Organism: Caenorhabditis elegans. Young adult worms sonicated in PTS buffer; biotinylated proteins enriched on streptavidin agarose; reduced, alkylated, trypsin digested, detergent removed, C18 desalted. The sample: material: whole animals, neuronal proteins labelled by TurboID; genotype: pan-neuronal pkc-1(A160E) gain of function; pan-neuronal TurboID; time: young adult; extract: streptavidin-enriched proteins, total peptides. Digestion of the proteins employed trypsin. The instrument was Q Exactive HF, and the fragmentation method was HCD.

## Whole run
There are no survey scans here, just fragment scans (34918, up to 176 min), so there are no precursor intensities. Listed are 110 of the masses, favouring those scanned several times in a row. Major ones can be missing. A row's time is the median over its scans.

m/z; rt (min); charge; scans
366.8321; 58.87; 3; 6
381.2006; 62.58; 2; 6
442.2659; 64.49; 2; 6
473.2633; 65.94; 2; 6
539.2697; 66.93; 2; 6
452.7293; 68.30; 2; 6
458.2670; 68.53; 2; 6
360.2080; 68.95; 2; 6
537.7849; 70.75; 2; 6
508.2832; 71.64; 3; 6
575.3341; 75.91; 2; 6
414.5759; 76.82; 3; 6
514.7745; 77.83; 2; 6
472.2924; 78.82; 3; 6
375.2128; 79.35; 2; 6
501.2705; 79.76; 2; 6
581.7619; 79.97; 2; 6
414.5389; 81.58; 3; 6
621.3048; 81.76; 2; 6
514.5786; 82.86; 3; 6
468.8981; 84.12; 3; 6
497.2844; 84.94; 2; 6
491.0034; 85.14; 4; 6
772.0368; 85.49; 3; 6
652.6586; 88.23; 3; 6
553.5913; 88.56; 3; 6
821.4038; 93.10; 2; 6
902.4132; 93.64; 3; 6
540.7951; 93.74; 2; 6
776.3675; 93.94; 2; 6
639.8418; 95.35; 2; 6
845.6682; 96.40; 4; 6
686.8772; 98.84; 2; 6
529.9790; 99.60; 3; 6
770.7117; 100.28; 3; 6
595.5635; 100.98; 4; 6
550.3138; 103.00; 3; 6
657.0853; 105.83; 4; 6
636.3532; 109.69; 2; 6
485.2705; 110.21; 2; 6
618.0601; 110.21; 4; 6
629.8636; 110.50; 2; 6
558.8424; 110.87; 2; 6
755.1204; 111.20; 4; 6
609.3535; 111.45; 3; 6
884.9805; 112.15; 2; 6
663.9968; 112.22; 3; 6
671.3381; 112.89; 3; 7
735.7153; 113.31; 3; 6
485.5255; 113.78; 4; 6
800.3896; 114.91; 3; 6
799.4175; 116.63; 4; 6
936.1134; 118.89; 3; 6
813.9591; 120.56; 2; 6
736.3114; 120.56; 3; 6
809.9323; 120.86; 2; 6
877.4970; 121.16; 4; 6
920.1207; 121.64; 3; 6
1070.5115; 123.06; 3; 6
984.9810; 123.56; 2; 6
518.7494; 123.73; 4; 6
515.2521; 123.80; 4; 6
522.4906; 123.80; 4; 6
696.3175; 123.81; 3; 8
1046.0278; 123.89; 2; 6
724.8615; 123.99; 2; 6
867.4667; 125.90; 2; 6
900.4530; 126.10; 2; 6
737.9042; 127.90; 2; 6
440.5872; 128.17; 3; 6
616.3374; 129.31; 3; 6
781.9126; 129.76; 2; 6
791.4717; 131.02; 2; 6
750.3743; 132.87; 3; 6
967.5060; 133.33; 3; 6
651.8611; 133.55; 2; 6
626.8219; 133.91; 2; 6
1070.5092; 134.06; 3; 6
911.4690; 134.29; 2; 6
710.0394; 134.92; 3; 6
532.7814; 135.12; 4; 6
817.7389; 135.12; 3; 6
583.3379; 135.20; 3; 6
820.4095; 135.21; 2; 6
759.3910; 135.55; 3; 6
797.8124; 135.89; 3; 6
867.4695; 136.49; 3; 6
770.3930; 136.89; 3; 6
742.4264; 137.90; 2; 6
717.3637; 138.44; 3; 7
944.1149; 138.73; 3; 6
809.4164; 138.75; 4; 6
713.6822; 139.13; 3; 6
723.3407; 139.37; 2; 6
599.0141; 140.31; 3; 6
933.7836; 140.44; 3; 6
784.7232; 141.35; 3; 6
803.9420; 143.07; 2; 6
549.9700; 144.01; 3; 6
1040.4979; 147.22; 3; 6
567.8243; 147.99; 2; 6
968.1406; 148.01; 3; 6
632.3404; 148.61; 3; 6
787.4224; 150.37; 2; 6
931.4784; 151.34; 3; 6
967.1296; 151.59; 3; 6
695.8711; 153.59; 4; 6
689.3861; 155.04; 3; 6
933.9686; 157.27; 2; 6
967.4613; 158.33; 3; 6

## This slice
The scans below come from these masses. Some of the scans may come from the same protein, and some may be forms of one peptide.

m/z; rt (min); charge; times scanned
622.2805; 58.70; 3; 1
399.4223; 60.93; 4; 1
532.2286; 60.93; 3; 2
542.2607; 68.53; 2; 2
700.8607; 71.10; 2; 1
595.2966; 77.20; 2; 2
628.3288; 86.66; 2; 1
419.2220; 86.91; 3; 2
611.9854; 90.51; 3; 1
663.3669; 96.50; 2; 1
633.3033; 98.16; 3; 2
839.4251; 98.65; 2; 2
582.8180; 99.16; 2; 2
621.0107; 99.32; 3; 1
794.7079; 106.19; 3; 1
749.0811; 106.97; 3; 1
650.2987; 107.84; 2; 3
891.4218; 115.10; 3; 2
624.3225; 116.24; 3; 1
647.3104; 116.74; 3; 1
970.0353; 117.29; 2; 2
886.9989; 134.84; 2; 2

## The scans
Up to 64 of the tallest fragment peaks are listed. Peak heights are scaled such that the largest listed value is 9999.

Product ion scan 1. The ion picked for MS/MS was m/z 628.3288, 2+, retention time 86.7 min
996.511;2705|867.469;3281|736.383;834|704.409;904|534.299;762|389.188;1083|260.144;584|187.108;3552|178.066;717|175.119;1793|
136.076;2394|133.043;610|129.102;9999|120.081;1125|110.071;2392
Hits: {"MKEYGIPYVR": 0.99}
Protein: Short/branched chain specific acyl-CoA dehydrogenase, mitochondrial (acdh-1, H2KZG6)
Marked peaks: y1 = 175.119 | y4 = 534.299 | y6 = 704.409 | y7 = 867.469 | y8 = 996.511 | b2 = 260.144 | b3 = 389.188 | immonium Y = 136.076

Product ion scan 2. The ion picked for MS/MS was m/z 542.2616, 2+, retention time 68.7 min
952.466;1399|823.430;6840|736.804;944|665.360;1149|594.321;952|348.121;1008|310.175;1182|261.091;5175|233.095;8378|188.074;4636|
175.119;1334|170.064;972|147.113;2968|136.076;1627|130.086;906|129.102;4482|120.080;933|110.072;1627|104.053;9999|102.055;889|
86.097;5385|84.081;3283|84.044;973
Hits: {"MESAAGNLYK": 0.99}
Protein: Probable pyruvate dehydrogenase E1 component subunit alpha, mitochondrial (pdha-1, P52899)
Marked peaks: y1 = 147.113 | y2 = 310.175 | y5 = 594.321 | y6 = 665.360 | y8 = 823.430 | y9 = 952.466 | b2 = 261.091 | b3 = 348.121 | y1-H2O = 129.102 | y1-NH3 = 130.086 | a2 = 233.095 | immonium E-H2O = 84.044 | immonium K-NH3 = 84.081 | immonium L/I = 86.097 | immonium E = 102.055 | immonium M = 104.053 | immonium Y = 136.076

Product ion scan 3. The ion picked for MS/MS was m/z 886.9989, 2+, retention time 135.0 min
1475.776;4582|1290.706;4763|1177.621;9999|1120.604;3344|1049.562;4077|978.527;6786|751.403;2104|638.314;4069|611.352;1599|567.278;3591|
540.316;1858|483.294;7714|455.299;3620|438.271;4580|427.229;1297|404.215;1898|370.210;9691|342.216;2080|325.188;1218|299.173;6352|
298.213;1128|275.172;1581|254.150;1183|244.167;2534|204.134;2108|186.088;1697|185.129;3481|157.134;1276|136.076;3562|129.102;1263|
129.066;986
Hits: {"ALIGGALGAAGGILAYEAGK": 0.99}
Protein: CX domain-containing protein (pqn-83, Q9U2K1)
Marked peaks: y2 = 204.134 | y3 = 275.172 | y4 = 404.215 | y5 = 567.278 | y6 = 638.314 | y7 = 751.403 | y10 = 978.527 | y11 = 1049.562 | y12 = 1120.604 | y13 = 1177.621 | y14 = 1290.706 | y17 = 1475.776 | b2 = 185.129 | b3 = 298.213 | b6 = 483.294 | y1-H2O = 129.102 | a2 = 157.134 | a6 = 455.299 | int(GA) = 129.066 | int(GGA) = 186.088 | int(IGGA) = 299.173 | immonium Y = 136.076

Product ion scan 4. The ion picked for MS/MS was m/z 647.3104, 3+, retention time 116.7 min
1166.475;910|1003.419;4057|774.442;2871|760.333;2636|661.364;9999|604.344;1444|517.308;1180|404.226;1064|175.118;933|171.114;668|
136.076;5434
Hits: {"KDC[Carbamidomethyl]NEIQDYLGSLTGAR": 0.99}
Protein: Glutaredoxin-1 (glrx-10, Q9N456)
Marked peaks: y1 = 175.118 | y4 = 404.226 | y5 = 517.308 | y6 = 604.344 | y7 = 661.364 | y8 = 774.442 | b6 = 760.333 | b8 = 1003.419 | b9 = 1166.475 | int(LG) = 171.114 | immonium Y = 136.076

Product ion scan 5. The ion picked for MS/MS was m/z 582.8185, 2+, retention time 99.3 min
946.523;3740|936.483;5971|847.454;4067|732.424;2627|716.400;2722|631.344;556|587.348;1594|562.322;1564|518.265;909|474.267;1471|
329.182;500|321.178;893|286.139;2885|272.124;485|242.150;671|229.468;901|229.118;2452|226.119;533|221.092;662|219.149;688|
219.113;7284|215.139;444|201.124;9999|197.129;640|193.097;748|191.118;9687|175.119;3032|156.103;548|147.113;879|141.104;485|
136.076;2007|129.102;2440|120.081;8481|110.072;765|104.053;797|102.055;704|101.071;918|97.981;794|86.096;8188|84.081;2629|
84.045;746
Hits: {"AFVDGLLQSSK": 0.99}
Protein: Glutaredoxin-1 (glrx-10, Q9N456)
Marked peaks: y1 = 147.113 | y3 = 321.178 | y5 = 562.322 | y7 = 732.424 | y8 = 847.454 | y9 = 946.523 | b2 = 219.113 | b7 = 716.400 | y1-H2O = 129.102 | a2 = 191.118 | int(LQ) = 242.150 | int(VDG) = 272.124 | int(DGL) = 286.139 | int(LQS) = 329.182 | immonium Q-NH3 = 84.045 | immonium K-NH3 = 84.081 | immonium L/I = 86.096 | immonium Q = 101.071 | immonium F = 120.081

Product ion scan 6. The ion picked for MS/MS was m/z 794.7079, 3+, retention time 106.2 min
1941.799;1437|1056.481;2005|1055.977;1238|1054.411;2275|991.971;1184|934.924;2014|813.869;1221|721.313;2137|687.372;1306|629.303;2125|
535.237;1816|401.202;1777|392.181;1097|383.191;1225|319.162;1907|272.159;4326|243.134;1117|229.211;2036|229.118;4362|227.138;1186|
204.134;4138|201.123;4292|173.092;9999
Hits: {"TAVELSGVTDKVQSMDWSEDGK": 0.90}
Protein: Coronin-7 (pod-1, K8ESK9)
Marked peaks: y2 = 204.134 | y3 = 319.162 | y5 = 535.237 | y6 = 721.313 | y9 = 1054.411 | y17 2+ = 934.924 | y19 2+ = 1055.977 | b2 = 173.092 | b3 = 272.159 | b4 = 401.202 | b4-H2O = 383.191 | int(LS) = 201.123 | int(VE) = 229.118 | int(EL) = 243.134 | y19 2+ iso1 = 1056.481

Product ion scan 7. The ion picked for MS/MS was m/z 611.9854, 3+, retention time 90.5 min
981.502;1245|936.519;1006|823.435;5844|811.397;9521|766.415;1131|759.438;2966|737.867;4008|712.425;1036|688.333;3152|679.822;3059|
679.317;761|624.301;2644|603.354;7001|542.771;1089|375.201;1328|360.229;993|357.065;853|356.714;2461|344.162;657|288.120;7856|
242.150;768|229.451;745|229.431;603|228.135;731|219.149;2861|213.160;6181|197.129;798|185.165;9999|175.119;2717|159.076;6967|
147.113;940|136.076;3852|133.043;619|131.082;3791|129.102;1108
Hits: {"VIFVQYC[Carbamidomethyl]PDNAPVRR": 0.99}
Protein: Actin-depolymerizing factor 2, isoform c (unc-60, Q07749)
Marked peaks: y1 = 175.119 | y6 = 712.425 | y6 2+ = 356.714 | y9 2+ = 542.771 | y10 2+ = 624.301 | y11 2+ = 688.333 | y12 2+ = 737.867 | y13 2+ = 811.397 | b2 = 213.160 | b3 = 360.229 | y11-H2O 2+ = 679.317 | y11-NH3 2+ = 679.822 | a2 = 185.165 | int(PV) = 197.129 | int(VQ) = 228.135 | int(FVQ) = 375.201 | immonium C(cam) = 133.043 | immonium Y = 136.076
Probable second peptide in the scan: SAEIGYPVM[Oxidation]LK (2+), giving y1 = 147.113 | b2 = 159.076 | b3 = 288.120 | y5 = 603.354 | y6 = 766.415 | y7 = 823.435 | y8 = 936.519

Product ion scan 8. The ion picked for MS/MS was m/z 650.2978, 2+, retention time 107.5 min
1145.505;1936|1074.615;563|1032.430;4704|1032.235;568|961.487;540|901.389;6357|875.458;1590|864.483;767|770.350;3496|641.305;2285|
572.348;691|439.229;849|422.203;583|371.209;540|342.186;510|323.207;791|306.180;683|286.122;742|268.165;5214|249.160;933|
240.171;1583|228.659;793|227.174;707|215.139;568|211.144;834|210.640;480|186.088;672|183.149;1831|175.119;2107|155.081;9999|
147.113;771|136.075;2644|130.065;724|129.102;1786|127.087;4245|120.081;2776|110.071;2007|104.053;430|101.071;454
Hits: {"GPLMMEMATYR": 0.99}
Protein: Probable pyruvate dehydrogenase E1 component subunit alpha, mitochondrial (pdha-1, P52899)
Marked peaks: y1 = 175.119 | y3 = 439.229 | y5 = 641.305 | y6 = 770.350 | y7 = 901.389 | y8 = 1032.430 | y9 = 1145.505 | b2 = 155.081 | b3 = 268.165 | y3-NH3 = 422.203 | a2 = 127.087 | a3 = 240.171 | int(PL-CO) = 183.149 | int(PL) = 211.144 | int(PLM) = 342.186 | immonium M = 104.053 | immonium Y = 136.075

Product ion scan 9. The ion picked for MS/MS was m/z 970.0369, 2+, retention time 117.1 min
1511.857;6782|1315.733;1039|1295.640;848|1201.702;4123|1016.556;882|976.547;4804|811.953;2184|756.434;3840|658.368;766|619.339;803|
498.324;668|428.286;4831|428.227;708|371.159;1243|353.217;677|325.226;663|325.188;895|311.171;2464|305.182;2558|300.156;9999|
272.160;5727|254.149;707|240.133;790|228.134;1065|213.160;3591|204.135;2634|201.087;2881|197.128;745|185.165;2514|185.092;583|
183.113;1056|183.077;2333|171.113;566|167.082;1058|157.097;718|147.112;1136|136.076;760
Hits: {"[Acetyl]-SAVQPVNPKPFLNSLTGK": 0.99}
Protein: Probable small nuclear ribonucleoprotein F (snr-5, P34659)
Marked peaks: y1 = 147.112 | y2 = 204.135 | y3 = 305.182 | y6 = 619.339 | y9 = 976.547 | y11 = 1201.702 | y12 = 1315.733 | y12 2+ = 658.368 | y14 = 1511.857 | y14 2+ = 756.434 | b2 = 201.087 | b3 = 300.156 | y15-NH3 2+ = 811.953 | b2-H2O = 183.077 | a3 = 272.160 | int(AV) = 171.113 | int(PV) = 197.128 | int(VQ) = 228.134 | int(PVN) = 311.171 | int(VQP) = 325.188

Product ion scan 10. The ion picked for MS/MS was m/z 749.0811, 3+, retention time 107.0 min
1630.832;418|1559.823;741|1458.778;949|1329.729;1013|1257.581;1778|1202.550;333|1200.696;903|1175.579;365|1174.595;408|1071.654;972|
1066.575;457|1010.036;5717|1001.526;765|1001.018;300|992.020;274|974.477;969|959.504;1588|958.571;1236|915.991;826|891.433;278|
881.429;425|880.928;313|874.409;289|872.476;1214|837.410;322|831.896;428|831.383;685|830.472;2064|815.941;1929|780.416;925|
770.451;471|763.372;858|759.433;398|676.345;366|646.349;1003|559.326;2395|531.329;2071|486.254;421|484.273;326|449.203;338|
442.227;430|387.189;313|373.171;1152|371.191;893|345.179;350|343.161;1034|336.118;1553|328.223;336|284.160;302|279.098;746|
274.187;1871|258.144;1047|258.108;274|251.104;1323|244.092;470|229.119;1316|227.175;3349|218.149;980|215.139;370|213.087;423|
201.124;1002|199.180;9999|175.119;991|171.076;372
Hits: {"IITSSLATEEELKAIDKEVR": 0.99}
Protein: Probable pyruvate dehydrogenase E1 component subunit alpha, mitochondrial (pdha-1, P52899)
Marked peaks: y1 = 175.119 | y2 = 274.187 | y4 = 531.329 | y5 = 646.349 | y6 = 759.433 | y7 = 830.472 | y8 = 958.571 | y9 = 1071.654 | y10 = 1200.696 | y11 = 1329.729 | y12 = 1458.778 | y13 = 1559.823 | y13 2+ = 780.416 | y14 2+ = 815.941 | y15 2+ = 872.476 | y16 2+ = 915.991 | y17 2+ = 959.504 | y18 2+ = 1010.036 | y19 2+ = 1066.575 | b2 = 227.175 | b3 = 328.223 | b11 = 1174.595 | y18-H2O 2+ = 1001.018 | y18-NH3 2+ = 1001.526 | b5-H2O = 484.273 | a2 = 199.180 | int(SL) = 201.124 | int(IT) = 215.139 | int(KE) = 258.144 | int(DKE) = 373.171
Probable second peptide in the scan: IDTGVVSGDEVSIHYDPMIAK (3+), giving y2 = 218.149 | b2 = 229.119 | b4 = 387.189 | b5 = 486.254 | y5 = 559.326 | y8 = 974.477

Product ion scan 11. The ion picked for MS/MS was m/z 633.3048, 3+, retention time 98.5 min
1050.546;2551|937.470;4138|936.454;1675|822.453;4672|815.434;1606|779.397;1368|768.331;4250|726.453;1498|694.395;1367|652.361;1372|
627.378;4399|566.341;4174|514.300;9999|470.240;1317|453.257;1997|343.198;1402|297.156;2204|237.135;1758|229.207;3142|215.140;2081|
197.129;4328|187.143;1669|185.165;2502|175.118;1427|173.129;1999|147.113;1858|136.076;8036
Hits: {"VHVMDGEVDTYYQLTK": 0.90}
Protein: Coronin-7 (pod-1, K8ESK9)
Marked peaks: y1 = 147.113 | y5 = 652.361 | y6 = 815.434 | b2 = 237.135 | b7 = 768.331 | int(QLT) = 343.198 | immonium Y = 136.076
Probable second peptide in the scan: RQPALQQFTTVLPAQAK (3+), giving b4 = 453.257 | y5 = 514.300 | b5 = 566.341 | y6 = 627.378 | b6 = 694.395 | y7 = 726.453 | b7 = 822.453

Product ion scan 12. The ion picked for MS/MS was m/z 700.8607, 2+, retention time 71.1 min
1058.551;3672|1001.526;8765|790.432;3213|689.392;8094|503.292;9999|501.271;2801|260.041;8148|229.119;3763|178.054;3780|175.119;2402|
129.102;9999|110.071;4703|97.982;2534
Hits: {"LDNGPNTSVTLNR": 0.99}
Protein: Probable pyruvate dehydrogenase E1 component subunit alpha, mitochondrial (pdha-1, P52899)
Marked peaks: y1 = 175.119 | y4 = 503.292 | y6 = 689.392 | y7 = 790.432 | y9 = 1001.526 | y9 2+ = 501.271 | y10 = 1058.551 | b2 = 229.119

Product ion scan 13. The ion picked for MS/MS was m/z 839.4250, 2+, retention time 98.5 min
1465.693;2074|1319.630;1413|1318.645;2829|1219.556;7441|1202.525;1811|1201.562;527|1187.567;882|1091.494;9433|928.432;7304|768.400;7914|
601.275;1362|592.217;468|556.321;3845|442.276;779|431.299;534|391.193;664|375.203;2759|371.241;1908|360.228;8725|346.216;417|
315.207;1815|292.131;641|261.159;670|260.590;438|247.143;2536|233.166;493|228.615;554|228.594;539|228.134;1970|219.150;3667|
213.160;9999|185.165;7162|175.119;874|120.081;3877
Relative to scan 7, the neutral mass is about 156.10 Da lighter. Shared peaks include that scan's b2, b3 and y1. Shifted by that mass: scan 7's y6 to 556.321 (y5 here).
Hits: {"VIFVQYC[Carbamidomethyl]PDNAPVR": 0.99}
Protein: Actin-depolymerizing factor 2, isoform c (unc-60, Q07749)
Marked peaks: y1 = 175.119 | y3 = 371.241 | y4 = 442.276 | y5 = 556.321 | y7 = 768.400 | y8 = 928.432 | y9 = 1091.494 | y10 = 1219.556 | y12 = 1465.693 | b2 = 213.160 | b3 = 360.228 | y10-NH3 = 1202.525 | y10-H2O 2+ = 601.275 | a2 = 185.165 | int(FV-CO) = 219.150 | int(VQ) = 228.134 | int(IF-CO) = 233.166 | int(FV) = 247.143 | int(IF) = 261.159 | int(QY) = 292.131 | int(FVQ) = 375.203 | immonium F = 120.081

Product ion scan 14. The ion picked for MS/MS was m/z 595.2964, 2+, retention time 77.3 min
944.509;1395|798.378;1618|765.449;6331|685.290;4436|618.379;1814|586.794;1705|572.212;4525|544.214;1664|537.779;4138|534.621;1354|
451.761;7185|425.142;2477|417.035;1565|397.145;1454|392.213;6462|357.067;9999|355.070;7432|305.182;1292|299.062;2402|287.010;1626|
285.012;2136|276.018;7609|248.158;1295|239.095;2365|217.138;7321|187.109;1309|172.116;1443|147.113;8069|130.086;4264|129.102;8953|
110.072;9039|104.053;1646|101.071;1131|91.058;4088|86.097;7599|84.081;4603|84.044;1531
Hits: {"DGDHFLISGTK": 0.99}
Protein: Short/branched chain specific acyl-CoA dehydrogenase, mitochondrial (acdh-1, H2KZG6)
Marked peaks: y1 = 147.113 | y2 = 248.158 | y3 = 305.182 | y4 = 392.213 | y6 = 618.379 | y7 = 765.449 | y8 2+ = 451.761 | y10 2+ = 537.779 | b4 = 425.142 | b5 = 572.212 | b6 = 685.290 | b7 = 798.378 | y1-H2O = 129.102 | y1-NH3 = 130.086 | a4 = 397.145 | a5 = 544.214 | precursor-NH3 2+ = 586.794 | immonium K-NH3 = 84.081 | immonium L/I = 86.097 | immonium H = 110.072

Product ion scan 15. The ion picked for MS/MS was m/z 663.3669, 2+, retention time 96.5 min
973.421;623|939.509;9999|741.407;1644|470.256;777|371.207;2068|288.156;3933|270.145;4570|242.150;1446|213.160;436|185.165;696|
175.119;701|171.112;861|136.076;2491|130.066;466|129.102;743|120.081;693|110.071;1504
Hits: {"SSIVPTPC[Carbamidomethyl]IVPR": 0.90}
Protein: Coronin-7 (pod-1, K8ESK9)
Marked peaks: y1 = 175.119 | y6 = 741.407 | y6 2+ = 371.207 | y8 = 939.509 | y8 2+ = 470.256 | b3 = 288.156 | b3-H2O = 270.145 | int(IV-CO) = 185.165 | int(IV) = 213.160

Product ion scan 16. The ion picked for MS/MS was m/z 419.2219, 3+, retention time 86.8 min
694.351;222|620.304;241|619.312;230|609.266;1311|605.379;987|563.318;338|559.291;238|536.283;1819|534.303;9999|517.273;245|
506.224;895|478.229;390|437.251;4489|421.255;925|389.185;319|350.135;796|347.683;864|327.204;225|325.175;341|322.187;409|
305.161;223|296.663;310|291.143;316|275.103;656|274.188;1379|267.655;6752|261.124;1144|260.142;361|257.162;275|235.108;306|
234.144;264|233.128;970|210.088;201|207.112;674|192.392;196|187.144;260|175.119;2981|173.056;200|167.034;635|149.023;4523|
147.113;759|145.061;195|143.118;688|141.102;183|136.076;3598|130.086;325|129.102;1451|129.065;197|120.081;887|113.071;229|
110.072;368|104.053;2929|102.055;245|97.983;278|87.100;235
The same neutral mass as scan 1, at another charge and at about the same time. Shared peaks include that scan's b2, b3, y1 and y4.
Hits: {"MKEYGIPYVR": 0.99}
Protein: Short/branched chain specific acyl-CoA dehydrogenase, mitochondrial (acdh-1, H2KZG6)
Marked peaks: y1 = 175.119 | y2 = 274.188 | y3 = 437.251 | y4 = 534.303 | y4 2+ = 267.655 | b2 = 260.142 | b3 = 389.185 | b5 = 609.266 | y2-NH3 = 257.162 | y4-NH3 = 517.273 | int(PY-CO) = 233.128 | int(PY) = 261.124 | int(EYG) = 350.135 | int(KEYG) = 478.229 | immonium E = 102.055 | immonium M = 104.053 | immonium Y = 136.076

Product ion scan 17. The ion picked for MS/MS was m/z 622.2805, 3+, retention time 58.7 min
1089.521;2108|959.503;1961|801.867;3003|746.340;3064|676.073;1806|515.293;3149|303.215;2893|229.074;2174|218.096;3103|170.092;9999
Hits: {"NMQSC[Carbamidomethyl]GVESTQQPDRK": 0.90}
Protein: Coronin-7 (pod-1, K8ESK9)
Marked peaks: y2 = 303.215 | y4 = 515.293 | y8 = 959.503 | y13 2+ = 746.340 | y14-NH3 2+ = 801.867 | a2 = 218.096

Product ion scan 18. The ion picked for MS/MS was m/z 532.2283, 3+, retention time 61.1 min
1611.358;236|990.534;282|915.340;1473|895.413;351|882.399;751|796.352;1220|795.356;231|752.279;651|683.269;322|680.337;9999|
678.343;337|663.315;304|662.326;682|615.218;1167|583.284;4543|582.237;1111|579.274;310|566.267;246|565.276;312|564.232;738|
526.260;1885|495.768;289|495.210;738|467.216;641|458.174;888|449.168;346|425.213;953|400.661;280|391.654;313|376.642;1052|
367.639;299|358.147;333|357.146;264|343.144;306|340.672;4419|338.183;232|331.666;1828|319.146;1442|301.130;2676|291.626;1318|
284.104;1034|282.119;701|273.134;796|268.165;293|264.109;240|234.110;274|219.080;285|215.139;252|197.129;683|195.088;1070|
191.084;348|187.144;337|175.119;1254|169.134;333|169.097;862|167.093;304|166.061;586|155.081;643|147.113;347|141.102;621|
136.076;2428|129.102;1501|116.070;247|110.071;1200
Hits: {"YHGHSMSDPGTSYR": 0.99}
Protein: Probable pyruvate dehydrogenase E1 component subunit alpha, mitochondrial (pdha-1, P52899)
Marked peaks: y1 = 175.119 | y2 = 338.183 | y3 = 425.213 | y4 = 526.260 | y5 = 583.284 | y6 = 680.337 | y6 2+ = 340.672 | y7 = 795.356 | y8 = 882.399 | b2 = 301.130 | b3 = 358.147 | b4 = 495.210 | b5 = 582.237 | b5 2+ = 291.626 | b6 2+ = 357.146 | b7 2+ = 400.661 | b8 = 915.340 | b8 2+ = 458.174 | y5-H2O = 565.276 | y6-H2O = 662.326 | y6-NH3 = 663.315 | y6-H2O 2+ = 331.666 | b5-H2O = 564.232 | b7-H2O 2+ = 391.654 | b8-H2O 2+ = 449.168 | a2 = 273.134 | a4 = 467.216 | int(PG) = 155.081 | int(HG-CO) = 167.093 | int(SM-CO) = 191.084 | int(HG) = 195.088 | int(SM) = 219.080 | int(GHS-H2O) = 264.109 | int(GHS) = 282.119 | immonium H = 110.071 | immonium Y = 136.076

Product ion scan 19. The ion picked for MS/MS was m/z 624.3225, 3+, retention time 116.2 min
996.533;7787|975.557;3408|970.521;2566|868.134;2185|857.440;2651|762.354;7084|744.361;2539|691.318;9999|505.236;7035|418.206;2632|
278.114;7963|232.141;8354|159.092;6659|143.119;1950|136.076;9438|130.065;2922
Hits: {"FVNHTGGILGIAWSADGR": 0.90}
Protein: Coronin-7 (pod-1, K8ESK9)
Marked peaks: y2 = 232.141 | y4 = 418.206 | y5 = 505.236 | y6 = 691.318 | y7 = 762.354 | b10 = 996.533 | y8-H2O = 857.440 | immonium W = 159.092

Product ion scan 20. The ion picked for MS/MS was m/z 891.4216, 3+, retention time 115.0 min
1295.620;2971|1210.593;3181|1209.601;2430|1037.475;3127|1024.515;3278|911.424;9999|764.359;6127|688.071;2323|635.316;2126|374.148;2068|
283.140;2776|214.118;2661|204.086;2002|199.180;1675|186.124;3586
Hits: {"NVC[Carbamidomethyl]VTLYGDGAANQGQLFEATNMAK": 0.90}
Protein: Probable pyruvate dehydrogenase E1 component subunit alpha, mitochondrial (pdha-1, P52899)
Marked peaks: y6 = 635.316 | y7 = 764.359 | y8 = 911.424 | y9 = 1024.515 | y11 = 1209.601 | b2 = 214.118 | b3 = 374.148 | a2 = 186.124

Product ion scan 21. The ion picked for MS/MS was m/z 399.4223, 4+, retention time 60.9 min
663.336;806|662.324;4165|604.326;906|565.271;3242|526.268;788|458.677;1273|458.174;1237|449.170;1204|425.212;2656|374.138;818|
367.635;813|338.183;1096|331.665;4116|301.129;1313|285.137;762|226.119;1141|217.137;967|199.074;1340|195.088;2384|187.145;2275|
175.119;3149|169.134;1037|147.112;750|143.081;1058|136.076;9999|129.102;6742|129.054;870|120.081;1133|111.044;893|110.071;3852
The same neutral mass as scan 18, in a different charge state and at about the same time. Recurring here: scan 18's b2, b8 2+, y1, y2, y3 and y4.
Hits: {"YHGHSMSDPGTSYR": 0.90}
Protein: Probable pyruvate dehydrogenase E1 component subunit alpha, mitochondrial (pdha-1, P52899)
Marked peaks: y1 = 175.119 | y2 = 338.183 | y3 = 425.212 | y4 = 526.268 | b2 = 301.129 | b8 2+ = 458.174 | y5-H2O = 565.271 | y6-H2O = 662.324 | y6-H2O 2+ = 331.665 | b8-H2O 2+ = 449.170 | int(HG) = 195.088 | immonium H = 110.071 | immonium Y = 136.076 | b8 2+ iso1 = 458.677

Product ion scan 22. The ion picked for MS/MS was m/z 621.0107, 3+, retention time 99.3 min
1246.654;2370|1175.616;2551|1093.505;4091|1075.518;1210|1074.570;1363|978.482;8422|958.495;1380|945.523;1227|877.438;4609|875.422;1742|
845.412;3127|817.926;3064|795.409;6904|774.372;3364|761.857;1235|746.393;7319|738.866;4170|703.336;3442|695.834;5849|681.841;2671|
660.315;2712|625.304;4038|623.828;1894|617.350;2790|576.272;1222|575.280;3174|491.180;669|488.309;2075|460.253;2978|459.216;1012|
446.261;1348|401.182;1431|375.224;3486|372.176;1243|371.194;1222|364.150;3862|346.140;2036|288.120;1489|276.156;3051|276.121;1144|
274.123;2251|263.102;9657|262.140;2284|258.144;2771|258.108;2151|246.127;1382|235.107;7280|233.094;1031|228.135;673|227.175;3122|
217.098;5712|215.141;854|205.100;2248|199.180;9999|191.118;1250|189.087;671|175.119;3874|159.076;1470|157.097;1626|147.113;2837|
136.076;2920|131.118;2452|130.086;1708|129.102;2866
Relative to scan 10, the neutral mass is about 384.21 Da lighter. The peaks in common include scan 10's b2. Moved by the same mass: that scan's y4 to 147.113 (y1 here), y5 to 262.140 (y2 here), y6 to 375.224 (y3 here), y7 to 446.261 (y4 here), y11 to 945.523 (y8 here).
Hits: {"IITSSLATEEELKAIDK": 0.99}
Protein: Probable pyruvate dehydrogenase E1 component subunit alpha, mitochondrial (pdha-1, P52899)
Marked peaks: y1 = 147.113 | y2 = 262.140 | y3 = 375.224 | y4 = 446.261 | y8 = 945.523 | y9 = 1074.570 | y10 = 1175.616 | y11 = 1246.654 | y11 2+ = 623.828 | y15 2+ = 817.926 | b2 = 227.175 | y1-H2O = 129.102 | y1-NH3 = 130.086 | a2 = 199.180 | int(TSS-H2O) = 258.108 | int(TSS) = 276.121 | int(EEL) = 372.176
Probable second peptide in the scan: VKADRDESSPYAAMLAAQDVADR (4+), giving y1 = 175.119 | y4 = 460.253 | y5 = 575.280 | y6 = 703.336 | y7 = 774.372 | y8 = 845.412 | y9 = 958.495

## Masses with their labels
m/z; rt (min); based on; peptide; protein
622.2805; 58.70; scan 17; NMQSC[Carbamidomethyl]GVESTQQPDRK; pod-1
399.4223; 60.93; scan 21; YHGHSMSDPGTSYR; pdha-1
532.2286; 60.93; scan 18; YHGHSMSDPGTSYR; pdha-1
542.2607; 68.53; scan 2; MESAAGNLYK; pdha-1
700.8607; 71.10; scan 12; LDNGPNTSVTLNR; pdha-1
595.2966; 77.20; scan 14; DGDHFLISGTK; acdh-1
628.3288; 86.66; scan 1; MKEYGIPYVR; acdh-1
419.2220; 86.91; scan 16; MKEYGIPYVR; acdh-1
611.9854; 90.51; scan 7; VIFVQYC[Carbamidomethyl]PDNAPVRR; unc-60
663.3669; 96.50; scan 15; SSIVPTPC[Carbamidomethyl]IVPR; pod-1
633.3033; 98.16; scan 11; VHVMDGEVDTYYQLTK; pod-1
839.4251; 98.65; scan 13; VIFVQYC[Carbamidomethyl]PDNAPVR; unc-60
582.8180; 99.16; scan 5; AFVDGLLQSSK; glrx-10
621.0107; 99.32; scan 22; IITSSLATEEELKAIDK; pdha-1
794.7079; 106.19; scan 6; TAVELSGVTDKVQSMDWSEDGK; pod-1
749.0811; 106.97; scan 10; IITSSLATEEELKAIDKEVR; pdha-1
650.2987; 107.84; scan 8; GPLMMEMATYR; pdha-1
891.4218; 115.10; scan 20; NVC[Carbamidomethyl]VTLYGDGAANQGQLFEATNMAK; pdha-1
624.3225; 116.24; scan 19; FVNHTGGILGIAWSADGR; pod-1
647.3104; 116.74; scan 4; KDC[Carbamidomethyl]NEIQDYLGSLTGAR; glrx-10
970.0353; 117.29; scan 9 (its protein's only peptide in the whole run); [Acetyl]-SAVQPVNPKPFLNSLTGK; snr-5 (rests on one peptide)
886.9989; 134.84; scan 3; ALIGGALGAAGGILAYEAGK; pqn-83

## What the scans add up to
- Scans 1, 14 and 16: 2 peptides of Short/branched chain specific acyl-CoA dehydrogenase, mitochondrial (acdh-1, H2KZG6). These scans cover residues 186-196 and 347-356 of its 427 residues.
- Scans 2, 8, 10, 12, 18, 20, 21 and 22: 7 peptides of Probable pyruvate dehydrogenase E1 component subunit alpha, mitochondrial (pdha-1, P52899). These scans cover residues 40-52, 68-77, 182-206, 272-296 and 318-337 of its 397 residues.
- Scans 4 and 5: 2 peptides of Glutaredoxin-1 (glrx-10, Q9N456). These scans cover residues 4-14 and 52-68 of its 105 residues.
- Scans 6, 11, 15, 17 and 19: 5 peptides of Coronin-7 (pod-1, K8ESK9). These scans cover residues 206-227, 366-393, 761-778 and 1055-1070 of its 1136 residues.
- Scans 7 and 13: 2 peptides of Actin-depolymerizing factor 2, isoform c (unc-60, Q07749). These scans cover residues 92-106 of its 152 residues.